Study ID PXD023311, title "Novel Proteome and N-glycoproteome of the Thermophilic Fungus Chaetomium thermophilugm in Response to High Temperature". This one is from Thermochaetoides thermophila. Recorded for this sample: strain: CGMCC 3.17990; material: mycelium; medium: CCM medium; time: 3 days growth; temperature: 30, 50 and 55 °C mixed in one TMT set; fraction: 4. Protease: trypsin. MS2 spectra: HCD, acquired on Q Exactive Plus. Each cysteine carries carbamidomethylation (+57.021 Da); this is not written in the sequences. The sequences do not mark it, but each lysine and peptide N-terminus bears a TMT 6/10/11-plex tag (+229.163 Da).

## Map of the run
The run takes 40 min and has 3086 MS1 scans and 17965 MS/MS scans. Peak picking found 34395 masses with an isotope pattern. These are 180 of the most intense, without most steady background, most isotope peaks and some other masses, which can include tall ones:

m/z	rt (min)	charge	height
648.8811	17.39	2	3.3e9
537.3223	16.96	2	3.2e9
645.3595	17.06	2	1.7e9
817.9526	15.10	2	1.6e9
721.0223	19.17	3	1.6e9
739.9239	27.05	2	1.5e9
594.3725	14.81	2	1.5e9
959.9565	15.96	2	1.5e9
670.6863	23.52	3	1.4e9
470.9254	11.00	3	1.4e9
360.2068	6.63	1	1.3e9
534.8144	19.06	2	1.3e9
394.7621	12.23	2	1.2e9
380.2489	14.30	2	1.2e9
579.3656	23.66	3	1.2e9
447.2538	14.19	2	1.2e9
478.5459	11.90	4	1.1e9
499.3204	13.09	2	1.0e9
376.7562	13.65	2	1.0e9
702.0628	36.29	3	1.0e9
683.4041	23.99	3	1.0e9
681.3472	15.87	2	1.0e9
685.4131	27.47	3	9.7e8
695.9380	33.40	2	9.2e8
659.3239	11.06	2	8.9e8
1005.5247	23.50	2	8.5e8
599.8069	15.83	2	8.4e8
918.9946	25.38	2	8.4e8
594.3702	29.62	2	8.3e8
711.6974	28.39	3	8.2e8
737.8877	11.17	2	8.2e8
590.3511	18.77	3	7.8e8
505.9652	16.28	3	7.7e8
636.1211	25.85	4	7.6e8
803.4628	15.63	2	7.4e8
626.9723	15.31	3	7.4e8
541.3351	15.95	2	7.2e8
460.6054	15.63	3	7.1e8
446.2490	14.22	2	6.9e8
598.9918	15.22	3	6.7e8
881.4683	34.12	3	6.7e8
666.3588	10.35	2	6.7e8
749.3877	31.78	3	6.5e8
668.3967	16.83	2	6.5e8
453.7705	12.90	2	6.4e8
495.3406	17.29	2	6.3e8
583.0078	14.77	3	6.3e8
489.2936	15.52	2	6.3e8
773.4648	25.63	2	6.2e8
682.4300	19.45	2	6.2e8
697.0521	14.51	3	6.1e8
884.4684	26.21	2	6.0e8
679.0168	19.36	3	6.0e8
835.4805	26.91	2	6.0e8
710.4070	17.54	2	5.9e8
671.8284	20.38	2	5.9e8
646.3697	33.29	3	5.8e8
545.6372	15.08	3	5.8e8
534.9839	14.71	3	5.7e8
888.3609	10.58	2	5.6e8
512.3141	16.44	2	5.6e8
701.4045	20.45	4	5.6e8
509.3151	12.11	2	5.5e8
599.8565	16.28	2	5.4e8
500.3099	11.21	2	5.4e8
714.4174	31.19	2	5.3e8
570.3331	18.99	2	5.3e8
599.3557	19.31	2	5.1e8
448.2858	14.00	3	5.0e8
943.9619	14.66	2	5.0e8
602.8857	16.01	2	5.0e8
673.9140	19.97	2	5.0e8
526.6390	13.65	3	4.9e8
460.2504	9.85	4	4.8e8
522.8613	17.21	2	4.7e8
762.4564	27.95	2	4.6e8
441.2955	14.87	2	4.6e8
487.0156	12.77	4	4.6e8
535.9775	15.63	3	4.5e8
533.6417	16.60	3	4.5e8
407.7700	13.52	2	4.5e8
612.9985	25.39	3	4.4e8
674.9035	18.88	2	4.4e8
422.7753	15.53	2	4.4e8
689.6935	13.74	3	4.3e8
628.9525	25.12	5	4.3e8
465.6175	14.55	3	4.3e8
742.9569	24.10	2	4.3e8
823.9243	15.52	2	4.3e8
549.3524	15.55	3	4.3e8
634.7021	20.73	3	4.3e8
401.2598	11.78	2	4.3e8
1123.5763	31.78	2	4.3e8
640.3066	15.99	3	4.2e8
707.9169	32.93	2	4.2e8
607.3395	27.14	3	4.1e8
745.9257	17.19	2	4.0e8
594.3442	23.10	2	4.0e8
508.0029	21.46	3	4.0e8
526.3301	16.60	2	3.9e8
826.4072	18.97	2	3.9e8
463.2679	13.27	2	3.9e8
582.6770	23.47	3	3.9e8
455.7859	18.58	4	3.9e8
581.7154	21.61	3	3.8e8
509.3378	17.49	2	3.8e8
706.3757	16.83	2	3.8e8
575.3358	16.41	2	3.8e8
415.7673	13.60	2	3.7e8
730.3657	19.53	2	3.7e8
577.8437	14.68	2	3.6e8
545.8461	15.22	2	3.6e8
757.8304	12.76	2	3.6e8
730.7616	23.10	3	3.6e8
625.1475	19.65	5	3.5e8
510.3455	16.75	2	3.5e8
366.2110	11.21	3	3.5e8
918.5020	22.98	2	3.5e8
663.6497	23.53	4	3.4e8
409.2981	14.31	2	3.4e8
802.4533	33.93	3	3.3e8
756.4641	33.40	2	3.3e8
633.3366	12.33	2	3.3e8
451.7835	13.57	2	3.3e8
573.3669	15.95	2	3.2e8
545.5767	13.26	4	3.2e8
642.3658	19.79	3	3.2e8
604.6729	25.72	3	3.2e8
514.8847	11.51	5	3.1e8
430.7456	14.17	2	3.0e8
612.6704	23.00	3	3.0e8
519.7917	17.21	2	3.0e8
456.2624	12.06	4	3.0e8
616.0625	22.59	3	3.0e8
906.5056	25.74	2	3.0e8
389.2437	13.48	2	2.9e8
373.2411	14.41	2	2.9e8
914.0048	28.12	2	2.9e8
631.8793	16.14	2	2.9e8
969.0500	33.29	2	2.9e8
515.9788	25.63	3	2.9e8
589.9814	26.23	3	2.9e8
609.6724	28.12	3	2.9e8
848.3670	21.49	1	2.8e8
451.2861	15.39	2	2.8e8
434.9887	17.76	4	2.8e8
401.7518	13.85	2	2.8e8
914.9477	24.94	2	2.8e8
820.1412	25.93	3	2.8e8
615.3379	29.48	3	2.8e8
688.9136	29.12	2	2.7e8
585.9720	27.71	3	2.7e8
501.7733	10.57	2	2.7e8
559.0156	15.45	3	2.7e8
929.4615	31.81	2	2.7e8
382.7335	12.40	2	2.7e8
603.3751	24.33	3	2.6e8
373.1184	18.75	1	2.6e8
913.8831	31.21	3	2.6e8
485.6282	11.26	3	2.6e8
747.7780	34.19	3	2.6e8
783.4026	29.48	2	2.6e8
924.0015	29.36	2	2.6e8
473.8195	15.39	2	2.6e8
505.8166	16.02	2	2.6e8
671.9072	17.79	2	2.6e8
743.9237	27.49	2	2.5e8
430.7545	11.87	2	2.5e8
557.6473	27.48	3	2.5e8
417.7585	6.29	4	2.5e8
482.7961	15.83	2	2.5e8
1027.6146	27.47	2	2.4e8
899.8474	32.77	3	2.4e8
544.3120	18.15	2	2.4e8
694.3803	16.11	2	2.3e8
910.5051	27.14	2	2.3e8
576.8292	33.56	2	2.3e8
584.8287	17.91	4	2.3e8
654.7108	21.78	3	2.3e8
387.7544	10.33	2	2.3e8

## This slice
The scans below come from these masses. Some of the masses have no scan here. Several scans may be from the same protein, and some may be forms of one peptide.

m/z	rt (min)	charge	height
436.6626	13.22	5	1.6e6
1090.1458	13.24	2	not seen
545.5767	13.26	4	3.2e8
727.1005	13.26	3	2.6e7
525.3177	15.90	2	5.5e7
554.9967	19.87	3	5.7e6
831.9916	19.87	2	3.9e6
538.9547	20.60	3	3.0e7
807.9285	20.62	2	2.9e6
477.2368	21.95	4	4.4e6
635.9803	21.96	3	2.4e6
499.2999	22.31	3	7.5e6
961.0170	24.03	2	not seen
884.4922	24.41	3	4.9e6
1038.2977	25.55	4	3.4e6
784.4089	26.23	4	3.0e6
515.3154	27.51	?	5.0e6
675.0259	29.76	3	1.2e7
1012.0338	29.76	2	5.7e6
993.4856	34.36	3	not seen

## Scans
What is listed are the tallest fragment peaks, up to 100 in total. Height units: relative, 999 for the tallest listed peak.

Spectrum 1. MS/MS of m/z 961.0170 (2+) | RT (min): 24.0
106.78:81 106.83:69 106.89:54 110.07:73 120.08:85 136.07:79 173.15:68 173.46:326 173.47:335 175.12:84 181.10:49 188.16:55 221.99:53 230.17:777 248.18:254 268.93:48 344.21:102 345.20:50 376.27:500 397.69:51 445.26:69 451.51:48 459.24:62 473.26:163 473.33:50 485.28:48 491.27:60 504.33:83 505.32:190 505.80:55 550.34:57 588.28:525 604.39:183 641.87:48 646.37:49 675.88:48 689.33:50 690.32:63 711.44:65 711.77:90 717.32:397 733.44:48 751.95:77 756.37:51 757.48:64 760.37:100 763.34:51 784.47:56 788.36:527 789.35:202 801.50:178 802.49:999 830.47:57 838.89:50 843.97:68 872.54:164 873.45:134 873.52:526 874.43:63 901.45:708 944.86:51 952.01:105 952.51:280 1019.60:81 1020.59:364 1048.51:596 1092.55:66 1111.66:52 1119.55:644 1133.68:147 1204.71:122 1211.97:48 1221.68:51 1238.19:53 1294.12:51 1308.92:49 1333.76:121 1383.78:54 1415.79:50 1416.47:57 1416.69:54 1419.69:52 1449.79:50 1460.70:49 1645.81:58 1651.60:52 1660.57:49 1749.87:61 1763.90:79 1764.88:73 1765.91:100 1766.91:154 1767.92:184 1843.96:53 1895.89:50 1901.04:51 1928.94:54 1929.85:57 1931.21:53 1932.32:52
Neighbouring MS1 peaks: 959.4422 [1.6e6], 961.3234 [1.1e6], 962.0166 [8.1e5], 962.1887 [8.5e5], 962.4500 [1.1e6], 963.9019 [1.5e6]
Fragment assignments: 376.27 y1, 505.32 y2, 604.39 y3, 802.49 y5, 873.52 y6, 1020.59 y7, 1133.68 y8, 1204.71 y9, 1333.76 y10, 344.21 b1, 473.26 b2, 588.28 b3, 717.32 b4, 788.36 b5, 901.45 b6, 1048.51 b7, 1119.55 b8, 784.47 y5-H2O, 445.26 a2, 689.33 a4, 760.37 a5, 873.45 a6, 952.01 prec-H2O²⁺, 952.51 prec-NH3²⁺, 120.08 immonium F, 230.17 tag ion
Best hit: NEDEALFAPTVQ(deam)K (99%)
Protein: Hyaluronan/mRNA-binding protein domain-containing protein (CTHT_0022330, G0S428, Chaetomium thermophilum)

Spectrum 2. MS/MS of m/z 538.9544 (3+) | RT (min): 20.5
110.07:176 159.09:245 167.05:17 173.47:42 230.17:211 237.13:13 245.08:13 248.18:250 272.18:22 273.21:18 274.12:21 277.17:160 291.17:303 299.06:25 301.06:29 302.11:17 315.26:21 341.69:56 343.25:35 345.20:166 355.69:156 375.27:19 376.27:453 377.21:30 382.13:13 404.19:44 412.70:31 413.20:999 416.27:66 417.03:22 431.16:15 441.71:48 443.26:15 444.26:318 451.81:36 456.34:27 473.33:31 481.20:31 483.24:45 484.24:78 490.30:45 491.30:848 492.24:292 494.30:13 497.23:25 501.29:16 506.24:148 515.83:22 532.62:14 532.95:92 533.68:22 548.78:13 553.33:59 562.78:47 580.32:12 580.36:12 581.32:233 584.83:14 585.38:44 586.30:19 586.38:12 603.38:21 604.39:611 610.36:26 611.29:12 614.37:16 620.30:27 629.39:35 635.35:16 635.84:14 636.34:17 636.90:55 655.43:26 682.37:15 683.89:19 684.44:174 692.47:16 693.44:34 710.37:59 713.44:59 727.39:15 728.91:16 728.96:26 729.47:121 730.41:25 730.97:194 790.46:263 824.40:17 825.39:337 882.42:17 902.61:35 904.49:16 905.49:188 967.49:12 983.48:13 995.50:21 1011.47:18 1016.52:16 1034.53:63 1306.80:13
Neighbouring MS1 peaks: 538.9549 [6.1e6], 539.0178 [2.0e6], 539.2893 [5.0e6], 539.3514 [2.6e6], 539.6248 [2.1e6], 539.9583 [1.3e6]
Fragment assignments: 376.27 y1, 491.30 y2, 604.39 y3, 790.46 y4, 905.49 y5, 1034.53 y6, 586.30 y7²⁺, 635.84 y8²⁺, 345.20 b1, 444.26 b2, 581.32 b3, 291.17 b3²⁺, 710.37 b4, 355.69 b4²⁺, 825.39 b5, 413.20 b5²⁺, 1011.47 b6, 506.24 b6²⁺, 562.78 b7²⁺, 620.30 b8²⁺, 586.38 y3-H2O, 1016.52 y6-H2O, 404.19 b5-H2O²⁺, 497.23 b6-H2O²⁺, 611.29 b8-H2O²⁺, 416.27 a2, 553.33 a3, 682.37 a4, 983.48 a6, 532.95 prec-H2O³⁺, 237.13 int VH, 245.08 int ED, 274.12 int DW-CO, 302.11 int DW, 382.13 int HED, 431.16 int EDW, 481.20 int VHED, 110.07 immonium H, 159.09 immonium W, 230.17 tag ion, 636.34 y8²⁺ isotope
Best hit: DVHEDWLDK (99%)
Protein: Squalene synthase (CTHT_0047830, G0SAU6, Chaetomium thermophilum)

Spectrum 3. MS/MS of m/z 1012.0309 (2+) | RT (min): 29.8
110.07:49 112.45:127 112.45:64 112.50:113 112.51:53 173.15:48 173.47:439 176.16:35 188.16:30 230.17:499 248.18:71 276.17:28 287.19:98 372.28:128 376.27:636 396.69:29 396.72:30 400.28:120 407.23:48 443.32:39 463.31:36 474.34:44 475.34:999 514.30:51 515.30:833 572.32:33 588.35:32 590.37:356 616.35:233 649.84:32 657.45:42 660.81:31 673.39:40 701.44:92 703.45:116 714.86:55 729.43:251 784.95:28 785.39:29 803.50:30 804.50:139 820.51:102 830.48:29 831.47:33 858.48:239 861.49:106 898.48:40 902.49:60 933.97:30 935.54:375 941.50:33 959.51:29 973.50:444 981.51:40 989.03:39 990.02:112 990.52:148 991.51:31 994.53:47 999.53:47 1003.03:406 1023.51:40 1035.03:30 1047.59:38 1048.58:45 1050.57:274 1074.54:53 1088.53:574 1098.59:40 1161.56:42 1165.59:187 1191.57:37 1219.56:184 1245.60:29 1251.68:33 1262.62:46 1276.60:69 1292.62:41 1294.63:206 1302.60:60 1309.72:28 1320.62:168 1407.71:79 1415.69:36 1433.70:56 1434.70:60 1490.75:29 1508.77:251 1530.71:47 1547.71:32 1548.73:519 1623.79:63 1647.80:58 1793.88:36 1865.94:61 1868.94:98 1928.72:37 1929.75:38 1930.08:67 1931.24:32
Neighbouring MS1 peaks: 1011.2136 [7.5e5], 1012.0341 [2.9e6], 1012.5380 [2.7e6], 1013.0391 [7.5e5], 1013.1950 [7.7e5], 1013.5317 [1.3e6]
Fragment assignments: 376.27 y1, 475.34 y2, 590.37 y3, 703.45 y4, 804.50 y5, 935.54 y6, 1050.57 y7, 1165.59 y8, 1294.63 y9, 1407.71 y10, 1508.77 y11, 1623.79 y12, 287.19 b1, 400.28 b2, 515.30 b3, 616.35 b4, 729.43 b5, 858.48 b6, 973.50 b7, 1088.53 b8, 1219.56 b9, 1320.62 b10, 1433.70 b11, 1548.73 b12, 1647.80 b13, 1490.75 y11-H2O, 1302.60 b10-H2O, 1415.69 b11-H2O, 1530.71 b12-H2O, 372.28 a2, 588.35 a4, 701.44 a5, 830.48 a6, 1191.57 a9, 1292.62 a10, 1003.03 prec-H2O²⁺, 230.17 tag ion, 1434.70 b11 isotope
Best hit: GLDTIEDDMTIDVK (99%)
Protein: Squalene synthase (CTHT_0047830, G0SAU6, Chaetomium thermophilum)

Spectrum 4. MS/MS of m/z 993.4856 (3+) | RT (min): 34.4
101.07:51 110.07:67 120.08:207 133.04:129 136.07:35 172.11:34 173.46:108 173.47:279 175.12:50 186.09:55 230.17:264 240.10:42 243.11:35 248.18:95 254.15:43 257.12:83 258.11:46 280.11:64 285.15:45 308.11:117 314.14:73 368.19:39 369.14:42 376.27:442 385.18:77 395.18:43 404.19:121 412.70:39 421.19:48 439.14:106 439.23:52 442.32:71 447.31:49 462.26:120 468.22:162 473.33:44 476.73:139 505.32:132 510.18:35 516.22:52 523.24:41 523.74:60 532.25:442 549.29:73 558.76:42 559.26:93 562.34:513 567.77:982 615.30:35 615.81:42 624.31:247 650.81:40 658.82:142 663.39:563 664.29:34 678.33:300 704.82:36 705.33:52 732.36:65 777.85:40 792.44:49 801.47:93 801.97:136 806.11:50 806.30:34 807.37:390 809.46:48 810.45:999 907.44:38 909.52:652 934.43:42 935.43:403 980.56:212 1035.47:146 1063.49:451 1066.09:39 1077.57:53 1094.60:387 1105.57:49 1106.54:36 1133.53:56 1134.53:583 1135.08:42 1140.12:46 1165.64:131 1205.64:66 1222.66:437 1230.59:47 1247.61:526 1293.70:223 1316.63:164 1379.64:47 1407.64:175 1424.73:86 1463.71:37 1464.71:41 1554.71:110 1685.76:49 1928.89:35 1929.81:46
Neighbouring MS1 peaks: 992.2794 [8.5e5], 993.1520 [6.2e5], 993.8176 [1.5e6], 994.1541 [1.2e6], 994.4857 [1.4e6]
Fragment assignments: 376.27 y1, 505.32 y2, 562.34 y3, 663.39 y4, 810.45 y5, 909.52 y6, 980.56 y7, 1094.60 y8, 1165.64 y9, 1222.66 y10, 1293.70 y11, 1424.73 y12, 462.26 b2, 549.29 b3, 678.33 b4, 807.37 b5, 935.43 b6, 1063.49 b7, 1134.53 b8, 1247.61 b9, 1407.64 b10, 1554.71 b11, 1685.76 b12, 792.44 y5-H2O, 1077.57 y8-NH3, 1205.64 y10-NH3, 1230.59 b9-NH3, 907.44 a6, 1379.64 a10, 186.09 int AN, 240.10 int EQ-H2O, 243.11 int GAN, 257.12 int QQ, 258.11 int EQ, 280.11 int CF-CO, 285.15 int NAV, 308.11 int CF, 314.14 int AGAN, 421.19 int LCF, 439.14 int CFM, 510.18 int CFMA, 101.07 immonium Q, 120.08 immonium F, 133.04 immonium C(cam), 230.17 tag ion
Best hit: TMSEEQQALCFMAGANAVFTGEK (99%)
Protein: biotin synthase (CTHT_0019570, G0S341, Chaetomium thermophilum)

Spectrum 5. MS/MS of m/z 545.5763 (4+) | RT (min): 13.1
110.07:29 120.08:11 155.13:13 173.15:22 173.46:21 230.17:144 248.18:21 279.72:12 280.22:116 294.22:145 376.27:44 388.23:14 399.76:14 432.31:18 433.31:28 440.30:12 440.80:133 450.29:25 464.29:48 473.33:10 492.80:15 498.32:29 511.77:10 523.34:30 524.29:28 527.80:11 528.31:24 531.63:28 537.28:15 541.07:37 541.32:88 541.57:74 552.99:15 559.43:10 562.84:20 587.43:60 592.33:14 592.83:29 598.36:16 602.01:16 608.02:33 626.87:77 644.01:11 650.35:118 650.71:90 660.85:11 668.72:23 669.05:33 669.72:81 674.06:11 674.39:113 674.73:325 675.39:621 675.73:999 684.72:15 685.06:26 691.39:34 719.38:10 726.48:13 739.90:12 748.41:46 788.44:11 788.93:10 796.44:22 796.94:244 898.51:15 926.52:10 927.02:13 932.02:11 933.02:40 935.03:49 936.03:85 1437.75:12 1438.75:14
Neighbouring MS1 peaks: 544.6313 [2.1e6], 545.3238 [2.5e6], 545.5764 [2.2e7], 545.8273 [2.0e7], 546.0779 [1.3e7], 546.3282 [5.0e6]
Fragment assignments: 376.27 y1, 523.34 y2, 440.80 y3²⁺, 498.32 y4²⁺, 562.84 y5²⁺, 598.36 y6²⁺, 626.87 y7²⁺, 691.39 y8²⁺, 748.41 y9²⁺, 796.94 y10²⁺, 531.63 y10³⁺, 587.43 b1, 294.22 b1²⁺, 399.76 b3²⁺, 464.29 b4²⁺, 492.80 b5²⁺, 528.31 b6²⁺, 592.83 b7²⁺, 650.35 b8²⁺, 552.99 b9³⁺, 602.01 b10³⁺, 739.90 y9-NH3²⁺, 559.43 a1, 541.07 prec-H2O⁴⁺, 541.32 prec-NH3⁴⁺, 120.08 immonium F, 230.17 tag ion, 541.57 prec-NH3⁴⁺ isotope
Best hit: KPNEGAEDKFK (99%)
Protein: Hyaluronan/mRNA-binding protein domain-containing protein (CTHT_0022330, G0S428, Chaetomium thermophilum)

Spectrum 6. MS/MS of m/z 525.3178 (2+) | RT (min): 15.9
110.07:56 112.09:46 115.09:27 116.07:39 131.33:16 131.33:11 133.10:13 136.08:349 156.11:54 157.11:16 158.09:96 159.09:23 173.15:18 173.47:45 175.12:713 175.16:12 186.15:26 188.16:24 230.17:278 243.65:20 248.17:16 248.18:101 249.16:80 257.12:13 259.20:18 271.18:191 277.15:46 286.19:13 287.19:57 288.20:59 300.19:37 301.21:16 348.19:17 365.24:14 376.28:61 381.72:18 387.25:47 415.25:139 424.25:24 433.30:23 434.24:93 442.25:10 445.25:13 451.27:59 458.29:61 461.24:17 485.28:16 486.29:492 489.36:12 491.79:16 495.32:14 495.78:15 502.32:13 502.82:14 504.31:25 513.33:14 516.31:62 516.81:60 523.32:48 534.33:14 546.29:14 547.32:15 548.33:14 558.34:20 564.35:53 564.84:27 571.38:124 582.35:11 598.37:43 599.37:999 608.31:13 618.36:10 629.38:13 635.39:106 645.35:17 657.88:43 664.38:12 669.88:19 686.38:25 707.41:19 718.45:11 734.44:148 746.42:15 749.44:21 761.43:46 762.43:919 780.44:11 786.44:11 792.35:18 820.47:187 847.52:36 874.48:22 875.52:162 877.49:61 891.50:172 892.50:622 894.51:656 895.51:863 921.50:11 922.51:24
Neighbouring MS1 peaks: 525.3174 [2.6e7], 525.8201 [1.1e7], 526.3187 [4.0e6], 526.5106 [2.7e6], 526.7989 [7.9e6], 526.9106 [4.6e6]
Fragment assignments: 175.12 y1, 288.20 y2, 451.27 y3, 564.35 y4, 635.39 y5, 287.19 b1, 415.25 b2, 486.29 b3, 599.37 b4, 762.43 b5, 875.52 b6, 157.11 y1-H2O, 158.09 y1-NH3, 271.18 y2-NH3, 434.24 y3-NH3, 547.32 y4-NH3, 618.36 y5-NH3, 746.42 y6-NH3, 582.35 b4-NH3, 259.20 a1, 387.25 a2, 458.29 a3, 571.38 a4, 734.44 a5, 847.52 a6, 516.31 prec-H2O²⁺, 516.81 prec-NH3²⁺, 249.16 int LY-CO, 277.15 int LY, 348.19 int ALY, 112.09 immonium R-NH3, 136.08 immonium Y, 230.17 tag ion
Best hit: GQALYIR (99%)
Protein: NADH dehydrogenase [ubiquinone] 1 beta subcomplex subunit 9 (CTHT_0048190, G0SAY0, Chaetomium thermophilum)

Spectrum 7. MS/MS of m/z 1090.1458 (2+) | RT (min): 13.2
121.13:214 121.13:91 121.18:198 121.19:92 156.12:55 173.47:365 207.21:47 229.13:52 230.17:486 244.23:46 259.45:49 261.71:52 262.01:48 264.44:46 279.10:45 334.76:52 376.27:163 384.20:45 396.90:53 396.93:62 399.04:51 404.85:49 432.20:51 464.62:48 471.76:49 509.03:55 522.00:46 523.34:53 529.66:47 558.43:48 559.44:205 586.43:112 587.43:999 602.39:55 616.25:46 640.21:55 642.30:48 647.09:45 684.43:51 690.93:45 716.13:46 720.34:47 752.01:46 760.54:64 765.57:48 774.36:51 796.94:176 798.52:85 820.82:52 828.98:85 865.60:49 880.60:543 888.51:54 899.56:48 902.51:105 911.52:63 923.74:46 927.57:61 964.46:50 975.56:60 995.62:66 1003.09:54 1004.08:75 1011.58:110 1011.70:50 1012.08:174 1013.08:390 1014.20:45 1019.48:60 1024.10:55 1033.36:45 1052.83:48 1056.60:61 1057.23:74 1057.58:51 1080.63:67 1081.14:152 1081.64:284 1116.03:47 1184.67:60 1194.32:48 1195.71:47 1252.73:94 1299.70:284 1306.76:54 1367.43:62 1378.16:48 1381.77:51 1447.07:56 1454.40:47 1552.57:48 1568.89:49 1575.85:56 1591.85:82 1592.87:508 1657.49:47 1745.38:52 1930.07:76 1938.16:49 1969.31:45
The same neutral mass as scan 5, at another charge and at about the same time. The peaks in common include scan 5's b1, y1, y2 and y10²⁺.
Fragment assignments: 376.27 y1, 523.34 y2, 880.60 y3, 995.62 y4, 1195.71 y6, 1252.73 y7, 1381.77 y8, 1592.87 y10, 796.94 y10²⁺, 587.43 b1, 798.52 b3, 927.57 b4, 1184.67 b7, 1299.70 b8, 828.98 b9²⁺, 902.51 b10²⁺, 1575.85 y10-NH3, 559.44 a1, 899.56 a4, 1081.14 prec-H2O²⁺, 1081.64 prec-NH3²⁺, 230.17 tag ion
Best hit: KPNEGAEDKFK (99%)
Protein: Hyaluronan/mRNA-binding protein domain-containing protein (CTHT_0022330, G0S428, Chaetomium thermophilum)

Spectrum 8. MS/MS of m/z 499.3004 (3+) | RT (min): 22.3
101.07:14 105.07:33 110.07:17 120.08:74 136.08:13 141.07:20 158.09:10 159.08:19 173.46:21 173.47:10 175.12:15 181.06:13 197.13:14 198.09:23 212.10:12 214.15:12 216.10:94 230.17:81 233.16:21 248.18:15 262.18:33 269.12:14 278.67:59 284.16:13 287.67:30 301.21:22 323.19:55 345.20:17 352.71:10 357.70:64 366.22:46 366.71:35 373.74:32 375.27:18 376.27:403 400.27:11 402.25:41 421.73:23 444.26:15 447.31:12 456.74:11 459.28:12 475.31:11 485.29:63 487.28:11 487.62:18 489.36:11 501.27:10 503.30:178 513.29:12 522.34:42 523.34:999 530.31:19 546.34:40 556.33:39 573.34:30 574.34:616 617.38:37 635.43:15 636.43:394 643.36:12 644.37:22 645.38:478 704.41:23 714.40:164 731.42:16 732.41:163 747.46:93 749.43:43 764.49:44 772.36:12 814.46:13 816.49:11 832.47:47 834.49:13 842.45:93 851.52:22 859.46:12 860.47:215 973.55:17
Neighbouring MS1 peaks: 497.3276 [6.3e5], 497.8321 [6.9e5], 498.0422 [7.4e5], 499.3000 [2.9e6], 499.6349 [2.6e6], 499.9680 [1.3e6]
Fragment assignments: 376.27 y1, 523.34 y2, 262.18 y2²⁺, 636.43 y3, 764.49 y4, 851.52 y5, 301.21 b1, 402.25 b2, 503.30 b3, 574.34 b4, 645.38 b5, 732.41 b6, 860.47 b7, 973.55 b8, 747.46 y4-NH3, 834.49 y5-NH3, 485.29 b3-H2O, 556.33 b4-H2O, 714.40 b6-H2O, 842.45 b7-H2O, 475.31 a3, 546.34 a4, 617.38 a5, 704.41 a6, 832.47 a7, 141.07 int AS-H2O, 159.08 int AS, 198.09 int SQ-H2O, 216.10 int SQ, 101.07 immonium Q, 120.08 immonium F, 230.17 tag ion
Best hit: ATTAASQLFK (99%)
Protein: Uncharacterized protein (CTHT_0072760, G0SG01, Chaetomium thermophilum)

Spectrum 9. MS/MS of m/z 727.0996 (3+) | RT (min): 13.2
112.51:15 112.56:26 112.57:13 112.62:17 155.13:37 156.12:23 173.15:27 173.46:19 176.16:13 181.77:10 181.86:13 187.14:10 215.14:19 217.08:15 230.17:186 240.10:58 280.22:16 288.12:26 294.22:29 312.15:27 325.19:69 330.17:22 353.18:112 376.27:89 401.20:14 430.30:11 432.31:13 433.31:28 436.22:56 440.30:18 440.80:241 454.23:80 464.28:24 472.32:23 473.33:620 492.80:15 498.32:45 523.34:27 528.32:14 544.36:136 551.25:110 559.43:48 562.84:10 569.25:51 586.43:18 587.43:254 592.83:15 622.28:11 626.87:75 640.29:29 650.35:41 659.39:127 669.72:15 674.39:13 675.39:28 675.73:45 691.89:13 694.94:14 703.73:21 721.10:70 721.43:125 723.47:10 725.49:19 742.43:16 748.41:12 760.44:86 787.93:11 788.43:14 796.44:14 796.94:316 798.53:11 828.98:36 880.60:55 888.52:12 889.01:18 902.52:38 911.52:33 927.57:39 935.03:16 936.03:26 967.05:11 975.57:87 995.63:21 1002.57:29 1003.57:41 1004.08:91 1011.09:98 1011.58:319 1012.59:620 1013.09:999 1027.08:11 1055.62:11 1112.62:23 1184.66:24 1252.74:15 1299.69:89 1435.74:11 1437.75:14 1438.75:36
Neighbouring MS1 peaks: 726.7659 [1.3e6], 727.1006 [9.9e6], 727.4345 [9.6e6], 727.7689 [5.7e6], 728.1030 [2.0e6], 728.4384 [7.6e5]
Same neutral mass as scan 7, in a different charge state and at about the same time. Recurring here: that scan's b9²⁺, b10²⁺, y1, y2, y3, y4, y7 and y10²⁺.
Fragment assignments: 376.27 y1, 523.34 y2, 880.60 y3, 440.80 y3²⁺, 995.63 y4, 498.32 y4²⁺, 562.84 y5²⁺, 1252.74 y7, 626.87 y7²⁺, 748.41 y9²⁺, 796.94 y10²⁺, 587.43 b1, 294.22 b1²⁺, 798.53 b3, 927.57 b4, 464.28 b4²⁺, 492.80 b5²⁺, 1055.62 b6, 528.32 b6²⁺, 1184.66 b7, 592.83 b7²⁺, 1299.69 b8, 650.35 b8²⁺, 828.98 b9²⁺, 902.52 b10²⁺, 787.93 y10-H2O²⁺, 788.43 y10-NH3²⁺, 559.43 a1, 721.10 prec-H2O³⁺, 721.43 prec-NH3³⁺, 230.17 tag ion
Best hit: KPNEGAEDKFK (99%)
Protein: Hyaluronan/mRNA-binding protein domain-containing protein (CTHT_0022330, G0S428, Chaetomium thermophilum)

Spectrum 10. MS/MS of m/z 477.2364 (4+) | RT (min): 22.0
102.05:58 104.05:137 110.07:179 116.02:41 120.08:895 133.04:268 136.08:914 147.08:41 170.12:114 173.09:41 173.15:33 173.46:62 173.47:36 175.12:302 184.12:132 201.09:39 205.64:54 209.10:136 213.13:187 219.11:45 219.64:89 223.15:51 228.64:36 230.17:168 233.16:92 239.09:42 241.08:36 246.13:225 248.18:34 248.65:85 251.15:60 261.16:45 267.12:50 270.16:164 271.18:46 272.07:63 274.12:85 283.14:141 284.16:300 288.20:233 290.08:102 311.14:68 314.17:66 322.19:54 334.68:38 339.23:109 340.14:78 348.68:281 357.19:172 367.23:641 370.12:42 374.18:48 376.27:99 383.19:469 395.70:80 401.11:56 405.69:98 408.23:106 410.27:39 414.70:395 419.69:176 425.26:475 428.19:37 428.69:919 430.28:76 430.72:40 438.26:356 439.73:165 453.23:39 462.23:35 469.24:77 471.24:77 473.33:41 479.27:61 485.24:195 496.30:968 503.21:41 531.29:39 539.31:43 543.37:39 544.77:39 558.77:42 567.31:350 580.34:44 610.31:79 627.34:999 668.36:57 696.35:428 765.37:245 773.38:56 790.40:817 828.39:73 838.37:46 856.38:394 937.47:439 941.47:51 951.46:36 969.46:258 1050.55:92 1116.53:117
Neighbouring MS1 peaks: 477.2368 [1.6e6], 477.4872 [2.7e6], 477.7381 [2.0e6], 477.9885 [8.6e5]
Fragment assignments: 175.12 y1, 288.20 y2, 425.26 y3, 213.13 y3²⁺, 496.30 y4, 248.65 y4²⁺, 627.34 y5, 314.17 y5²⁺, 790.40 y6, 395.70 y6²⁺, 937.47 y7, 469.24 y7²⁺, 1050.55 y8, 367.23 b1, 184.12 b1²⁺, 438.26 b2, 219.64 b2²⁺, 567.31 b3, 284.16 b3²⁺, 696.35 b4, 348.68 b4²⁺, 856.38 b5, 428.69 b5²⁺, 969.46 b6, 485.24 b6²⁺, 1116.53 b7, 558.77 b7²⁺, 271.18 y2-NH3, 408.23 y3-NH3, 479.27 y4-NH3, 610.31 y5-NH3, 773.38 y6-NH3, 838.37 b5-H2O, 419.69 b5-H2O²⁺, 951.46 b6-H2O, 339.23 a1, 410.27 a2, 539.31 a3, 668.36 a4, 828.39 a5, 941.47 a6, 173.09 int AE-CO, 201.09 int AE, 209.10 int AH, 223.15 int HI-CO, 233.16 int LF-CO, 246.13 int CL-CO, 251.15 int HI, 261.16 int LF, 272.07 int EC-H2O, 274.12 int CL, 283.14 int FY-CO, 290.08 int EC, 311.14 int FY, 322.19 int AHI, 340.14 int MAH, 453.23 int MAHI, 503.21 int YMAH, 102.05 immonium E, 104.05 immonium M, 110.07 immonium H, 120.08 immonium F, 133.04 immonium C(cam), 136.08 immonium Y, 230.17 tag ion
Best hit: HAEECLFYMAHIR (99%)
Protein: Squalene synthase (CTHT_0047830, G0SAU6, Chaetomium thermophilum)

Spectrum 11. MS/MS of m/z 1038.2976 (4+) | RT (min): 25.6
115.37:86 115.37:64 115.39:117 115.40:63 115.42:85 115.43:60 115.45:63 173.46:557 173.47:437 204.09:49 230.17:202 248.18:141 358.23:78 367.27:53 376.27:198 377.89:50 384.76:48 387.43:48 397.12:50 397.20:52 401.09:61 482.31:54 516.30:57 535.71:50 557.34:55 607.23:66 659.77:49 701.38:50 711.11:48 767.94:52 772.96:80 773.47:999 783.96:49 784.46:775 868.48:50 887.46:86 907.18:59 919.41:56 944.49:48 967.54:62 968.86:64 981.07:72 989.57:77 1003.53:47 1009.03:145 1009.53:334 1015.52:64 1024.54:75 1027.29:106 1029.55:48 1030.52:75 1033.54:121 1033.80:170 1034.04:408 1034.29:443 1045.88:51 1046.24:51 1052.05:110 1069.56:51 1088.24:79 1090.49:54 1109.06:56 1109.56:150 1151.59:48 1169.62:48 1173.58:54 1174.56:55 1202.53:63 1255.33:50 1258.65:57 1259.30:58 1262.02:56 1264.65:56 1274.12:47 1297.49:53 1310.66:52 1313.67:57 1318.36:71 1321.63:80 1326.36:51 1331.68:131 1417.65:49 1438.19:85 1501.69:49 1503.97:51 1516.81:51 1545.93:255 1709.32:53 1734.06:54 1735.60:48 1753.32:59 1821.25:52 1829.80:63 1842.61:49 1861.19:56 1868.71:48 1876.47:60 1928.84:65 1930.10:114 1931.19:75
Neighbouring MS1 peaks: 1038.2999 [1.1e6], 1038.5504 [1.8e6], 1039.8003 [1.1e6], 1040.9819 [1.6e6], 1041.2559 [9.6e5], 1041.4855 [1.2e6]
Fragment assignments: 376.27 y1, 367.27 y2²⁺, 482.31 y4²⁺, 1024.54 y14²⁺, 968.86 y20³⁺, 1088.24 y24³⁺, 1264.65 y29³⁺, 358.23 b1, 516.30 b3, 701.38 b5, 887.46 b6, 1015.52 b8, 1109.06 b17²⁺, 1173.58 b18²⁺, 1033.54 prec-H2O⁴⁺, 1033.80 prec-NH3⁴⁺, 230.17 tag ion, 1034.04 prec-NH3⁴⁺ isotope, 1034.29 prec-NH3⁴⁺ 2nd isotope, 1109.56 b17²⁺ isotope
Best hit: QASQGWGATEGEAELKDEQAAEEIAQTEKK as its M+1 isotope (90%)
Protein: Hyaluronan/mRNA-binding protein domain-containing protein (CTHT_0022330, G0S428, Chaetomium thermophilum)

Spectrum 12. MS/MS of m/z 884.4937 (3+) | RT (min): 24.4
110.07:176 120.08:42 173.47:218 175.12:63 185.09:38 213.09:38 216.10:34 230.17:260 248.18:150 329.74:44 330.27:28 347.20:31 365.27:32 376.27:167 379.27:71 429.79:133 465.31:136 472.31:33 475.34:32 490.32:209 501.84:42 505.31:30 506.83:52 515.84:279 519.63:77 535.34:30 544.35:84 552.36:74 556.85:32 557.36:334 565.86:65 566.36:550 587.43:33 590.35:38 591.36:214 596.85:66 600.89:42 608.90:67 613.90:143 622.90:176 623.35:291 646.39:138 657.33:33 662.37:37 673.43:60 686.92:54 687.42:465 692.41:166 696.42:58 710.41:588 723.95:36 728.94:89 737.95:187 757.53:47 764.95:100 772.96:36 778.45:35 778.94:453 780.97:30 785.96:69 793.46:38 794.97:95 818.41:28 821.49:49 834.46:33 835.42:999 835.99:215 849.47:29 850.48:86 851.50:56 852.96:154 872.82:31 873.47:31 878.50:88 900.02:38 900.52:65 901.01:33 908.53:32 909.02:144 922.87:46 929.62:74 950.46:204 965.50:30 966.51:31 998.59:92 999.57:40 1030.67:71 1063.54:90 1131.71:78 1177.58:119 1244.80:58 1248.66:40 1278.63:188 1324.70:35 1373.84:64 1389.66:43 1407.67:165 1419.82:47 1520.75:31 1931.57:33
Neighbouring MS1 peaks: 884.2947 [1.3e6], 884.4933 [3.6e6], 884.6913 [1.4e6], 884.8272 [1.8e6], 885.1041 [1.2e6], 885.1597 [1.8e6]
Fragment assignments: 175.12 y1, 347.20 y3, 623.35 y5, 835.42 y7, 950.46 y8, 1063.54 y9, 1177.58 y10, 1278.63 y11, 1407.67 y12, 1520.75 y13, 587.43 b1, 329.74 b2²⁺, 757.53 b3, 379.27 b3²⁺, 429.79 b4²⁺, 929.62 b5, 465.31 b5²⁺, 1030.67 b6, 515.84 b6²⁺, 1131.71 b7, 566.36 b7²⁺, 1244.80 b8, 622.90 b8²⁺, 1373.84 b9, 687.42 b9²⁺, 737.95 b10²⁺, 794.97 b11²⁺, 851.50 b12²⁺, 909.02 b13²⁺, 818.41 y7-NH3, 1389.66 y12-H2O, 506.83 b6-H2O²⁺, 557.36 b7-H2O²⁺, 613.90 b8-H2O²⁺, 728.94 b10-H2O²⁺, 785.96 b11-H2O²⁺, 900.02 b13-H2O²⁺, 878.50 prec-H2O³⁺, 185.09 int DP-CO, 213.09 int DP, 216.10 int TN, 230.17 tag ion, 900.52 b13-H2O²⁺ isotope
Best hit: KAVTATTIETNLDPDYLATR (99%)
Protein: ATPase-like protein (CTHT_0069260, G0SHA0, Chaetomium thermophilum)

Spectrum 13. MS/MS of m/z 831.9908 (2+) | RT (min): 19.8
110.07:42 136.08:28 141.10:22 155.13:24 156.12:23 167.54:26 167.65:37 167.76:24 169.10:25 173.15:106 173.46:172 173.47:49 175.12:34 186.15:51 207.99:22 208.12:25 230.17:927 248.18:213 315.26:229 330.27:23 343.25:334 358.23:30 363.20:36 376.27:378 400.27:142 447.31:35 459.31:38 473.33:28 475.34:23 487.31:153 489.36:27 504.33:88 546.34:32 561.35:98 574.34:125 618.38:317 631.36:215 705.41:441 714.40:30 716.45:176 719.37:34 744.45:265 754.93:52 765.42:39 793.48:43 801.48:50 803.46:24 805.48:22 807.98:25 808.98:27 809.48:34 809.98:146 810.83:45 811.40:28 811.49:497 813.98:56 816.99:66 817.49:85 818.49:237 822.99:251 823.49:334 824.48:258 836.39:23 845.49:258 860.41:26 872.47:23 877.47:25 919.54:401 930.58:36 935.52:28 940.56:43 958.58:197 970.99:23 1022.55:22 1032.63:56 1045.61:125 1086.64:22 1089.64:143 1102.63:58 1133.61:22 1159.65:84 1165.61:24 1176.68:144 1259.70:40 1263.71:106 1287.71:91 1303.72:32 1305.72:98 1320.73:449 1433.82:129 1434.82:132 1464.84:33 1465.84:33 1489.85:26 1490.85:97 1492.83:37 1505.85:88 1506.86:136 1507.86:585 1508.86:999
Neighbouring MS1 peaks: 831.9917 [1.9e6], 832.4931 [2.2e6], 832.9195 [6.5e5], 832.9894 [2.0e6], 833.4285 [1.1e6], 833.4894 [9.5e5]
Fragment assignments: 376.27 y1, 504.33 y2, 561.35 y3, 618.38 y4, 705.41 y5, 818.49 y6, 919.54 y7, 1032.63 y8, 1089.64 y9, 1176.68 y10, 1263.71 y11, 1320.73 y12, 343.25 b1, 400.27 b2, 487.31 b3, 574.34 b4, 631.36 b5, 744.45 b6, 845.49 b7, 958.58 b8, 1045.61 b9, 1102.63 b10, 1159.65 b11, 1287.71 b12, 940.56 b8-H2O, 315.26 a1, 459.31 a3, 546.34 a4, 716.45 a6, 930.58 a8, 822.99 prec-H2O²⁺, 823.49 prec-NH3²⁺, 230.17 tag ion
Best hit: IGSSGITLSGGQK (99%)
Protein: ATPase-like protein (CTHT_0069260, G0SHA0, Chaetomium thermophilum)

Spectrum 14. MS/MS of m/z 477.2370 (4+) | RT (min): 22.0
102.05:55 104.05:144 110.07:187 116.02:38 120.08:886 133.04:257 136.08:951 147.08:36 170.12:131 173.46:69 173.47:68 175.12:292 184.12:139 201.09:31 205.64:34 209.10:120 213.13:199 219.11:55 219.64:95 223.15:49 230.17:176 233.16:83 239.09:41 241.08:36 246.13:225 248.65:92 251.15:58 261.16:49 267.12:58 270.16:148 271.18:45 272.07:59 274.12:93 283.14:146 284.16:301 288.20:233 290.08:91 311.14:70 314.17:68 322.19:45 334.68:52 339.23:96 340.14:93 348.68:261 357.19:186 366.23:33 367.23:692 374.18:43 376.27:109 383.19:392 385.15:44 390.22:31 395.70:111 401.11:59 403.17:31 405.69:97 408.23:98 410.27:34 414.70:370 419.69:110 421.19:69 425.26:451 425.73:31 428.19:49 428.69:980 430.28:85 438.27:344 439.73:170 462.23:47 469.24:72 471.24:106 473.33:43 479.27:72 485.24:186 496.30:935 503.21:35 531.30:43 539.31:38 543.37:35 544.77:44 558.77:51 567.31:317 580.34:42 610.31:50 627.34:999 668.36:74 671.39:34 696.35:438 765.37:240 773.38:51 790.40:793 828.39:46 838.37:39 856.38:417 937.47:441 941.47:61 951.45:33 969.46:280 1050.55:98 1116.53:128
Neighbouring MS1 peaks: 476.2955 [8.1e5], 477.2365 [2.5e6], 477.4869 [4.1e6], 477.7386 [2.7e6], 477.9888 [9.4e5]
The same precursor as scan 10 and at about the same time. The peaks in common include scan 10's y4²⁺, y5, y5²⁺, y6, y6²⁺, y7, y7²⁺ and y8.
Fragment assignments: 175.12 y1, 288.20 y2, 425.26 y3, 213.13 y3²⁺, 496.30 y4, 248.65 y4²⁺, 627.34 y5, 314.17 y5²⁺, 790.40 y6, 395.70 y6²⁺, 937.47 y7, 469.24 y7²⁺, 1050.55 y8, 367.23 b1, 184.12 b1²⁺, 438.27 b2, 219.64 b2²⁺, 567.31 b3, 284.16 b3²⁺, 696.35 b4, 348.68 b4²⁺, 856.38 b5, 428.69 b5²⁺, 969.46 b6, 485.24 b6²⁺, 1116.53 b7, 558.77 b7²⁺, 271.18 y2-NH3, 408.23 y3-NH3, 479.27 y4-NH3, 610.31 y5-NH3, 773.38 y6-NH3, 838.37 b5-H2O, 419.69 b5-H2O²⁺, 951.45 b6-H2O, 339.23 a1, 410.27 a2, 539.31 a3, 668.36 a4, 828.39 a5, 941.47 a6, 201.09 int AE, 209.10 int AH, 223.15 int HI-CO, 233.16 int LF-CO, 246.13 int CL-CO, 251.15 int HI, 261.16 int LF, 272.07 int EC-H2O, 274.12 int CL, 283.14 int FY-CO, 290.08 int EC, 311.14 int FY, 322.19 int AHI, 340.14 int MAH, 385.15 int ECL-H2O, 403.17 int ECL, 421.19 int CLF, 503.21 int YMAH, 102.05 immonium E, 104.05 immonium M, 110.07 immonium H, 120.08 immonium F, 133.04 immonium C(cam), 136.08 immonium Y, 230.17 tag ion
Best hit: HAEECLFYMAHIR (99%)
Protein: Squalene synthase (CTHT_0047830, G0SAU6, Chaetomium thermophilum)

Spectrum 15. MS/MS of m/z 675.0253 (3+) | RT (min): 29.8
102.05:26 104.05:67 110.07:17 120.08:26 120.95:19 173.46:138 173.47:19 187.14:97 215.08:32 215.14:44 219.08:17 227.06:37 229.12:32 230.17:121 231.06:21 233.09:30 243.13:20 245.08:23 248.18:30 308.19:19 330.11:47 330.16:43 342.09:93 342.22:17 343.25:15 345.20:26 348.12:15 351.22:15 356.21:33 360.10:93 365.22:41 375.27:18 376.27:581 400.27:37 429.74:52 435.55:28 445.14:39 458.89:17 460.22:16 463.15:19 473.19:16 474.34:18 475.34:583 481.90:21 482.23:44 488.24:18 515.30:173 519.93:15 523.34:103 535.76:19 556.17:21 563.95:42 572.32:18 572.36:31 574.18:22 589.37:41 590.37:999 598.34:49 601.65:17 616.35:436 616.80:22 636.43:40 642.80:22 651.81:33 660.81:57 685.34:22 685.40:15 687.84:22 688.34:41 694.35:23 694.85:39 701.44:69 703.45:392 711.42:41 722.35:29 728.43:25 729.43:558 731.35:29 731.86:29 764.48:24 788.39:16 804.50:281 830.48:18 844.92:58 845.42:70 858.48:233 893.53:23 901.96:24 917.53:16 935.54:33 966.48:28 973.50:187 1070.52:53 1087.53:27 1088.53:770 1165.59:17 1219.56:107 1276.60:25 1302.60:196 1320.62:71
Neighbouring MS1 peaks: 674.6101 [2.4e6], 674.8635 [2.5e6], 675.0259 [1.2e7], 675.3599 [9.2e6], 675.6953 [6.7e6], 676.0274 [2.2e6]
Same neutral mass as scan 3, in a different charge state and at about the same time. Recurring here: that scan's b10, y1, y2, y3, y4, y5, y6 and y8.
Fragment assignments: 376.27 y1, 475.34 y2, 590.37 y3, 703.45 y4, 804.50 y5, 935.54 y6, 1165.59 y8, 400.27 b2, 515.30 b3, 616.35 b4, 729.43 b5, 858.48 b6, 973.50 b7, 1088.53 b8, 1219.56 b9, 1320.62 b10, 572.36 y3-H2O, 917.53 y6-H2O, 598.34 b4-H2O, 711.42 b5-H2O, 1070.52 b8-H2O, 1302.60 b10-H2O, 701.44 a5, 830.48 a6, 187.14 int TI-CO, 215.08 int MT-H2O, 215.14 int TI, 227.06 int ED-H2O, 229.12 int LD, 231.06 int DD, 233.09 int MT, 243.13 int IE, 245.08 int ED, 330.11 int DMT-H2O, 330.16 int LDT, 342.09 int EDD-H2O, 348.12 int DMT, 360.10 int EDD, 463.15 int DDMT, 473.19 int IEDD, 102.05 immonium E, 104.05 immonium M, 230.17 tag ion
Best hit: GLDTIEDDMTIDVK (99%)
Protein: Squalene synthase (CTHT_0047830, G0SAU6, Chaetomium thermophilum)

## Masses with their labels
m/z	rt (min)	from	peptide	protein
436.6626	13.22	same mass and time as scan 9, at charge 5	KPNEGAEDKFK	Hyaluronan/mRNA-binding protein domain-containing protein (G0S428)
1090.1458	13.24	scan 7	KPNEGAEDKFK	Hyaluronan/mRNA-binding protein domain-containing protein (G0S428)
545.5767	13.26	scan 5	KPNEGAEDKFK	Hyaluronan/mRNA-binding protein domain-containing protein (G0S428)
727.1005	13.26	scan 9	KPNEGAEDKFK	Hyaluronan/mRNA-binding protein domain-containing protein (G0S428)
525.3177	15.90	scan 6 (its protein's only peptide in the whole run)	GQALYIR	NADH dehydrogenase [ubiquinone] 1 beta subcomplex subunit 9 (G0SAY0) (rests on one peptide)
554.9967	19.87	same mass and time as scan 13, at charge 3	IGSSGITLSGGQK	ATPase-like protein (G0SHA0)
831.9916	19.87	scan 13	IGSSGITLSGGQK	ATPase-like protein (G0SHA0)
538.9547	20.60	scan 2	DVHEDWLDK	Squalene synthase (G0SAU6)
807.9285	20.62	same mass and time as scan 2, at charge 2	DVHEDWLDK	Squalene synthase (G0SAU6)
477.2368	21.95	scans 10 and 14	HAEECLFYMAHIR	Squalene synthase (G0SAU6)
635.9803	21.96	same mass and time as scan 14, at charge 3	HAEECLFYMAHIR	Squalene synthase (G0SAU6)
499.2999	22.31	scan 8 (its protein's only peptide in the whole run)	ATTAASQLFK	Uncharacterized protein (G0SG01) (rests on one peptide)
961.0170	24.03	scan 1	NEDEALFAPTVQ(deam)K	Hyaluronan/mRNA-binding protein domain-containing protein (G0S428)
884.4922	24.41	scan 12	KAVTATTIETNLDPDYLATR	ATPase-like protein (G0SHA0)
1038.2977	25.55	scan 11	QASQGWGATEGEAELKDEQAAEEIAQTEKK as its M+1 isotope	Hyaluronan/mRNA-binding protein domain-containing protein (G0S428)
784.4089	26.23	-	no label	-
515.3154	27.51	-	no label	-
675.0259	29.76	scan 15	GLDTIEDDMTIDVK	Squalene synthase (G0SAU6)
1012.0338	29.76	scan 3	GLDTIEDDMTIDVK	Squalene synthase (G0SAU6)
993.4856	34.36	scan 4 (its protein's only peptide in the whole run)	TMSEEQQALCFMAGANAVFTGEK	biotin synthase (G0S341) (rests on one peptide)

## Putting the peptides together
- Scans 1, 5, 7, 9 and 11: 3 peptides of Hyaluronan/mRNA-binding protein domain-containing protein (CTHT_0022330, G0S428, Chaetomium thermophilum). These scans cover residues 118-147, 196-206 and 214-226 of its 302 residues.
- Scans 2, 3, 10, 14 and 15: 3 peptides of Squalene synthase (CTHT_0047830, G0SAU6, Chaetomium thermophilum). These scans cover residues 80-93, 229-237 and 279-291 of its 431 residues.
- Scans 12 and 13: 2 peptides of ATPase-like protein (CTHT_0069260, G0SHA0, Chaetomium thermophilum). These scans cover residues 723-735 and 1333-1352 of its 1504 residues.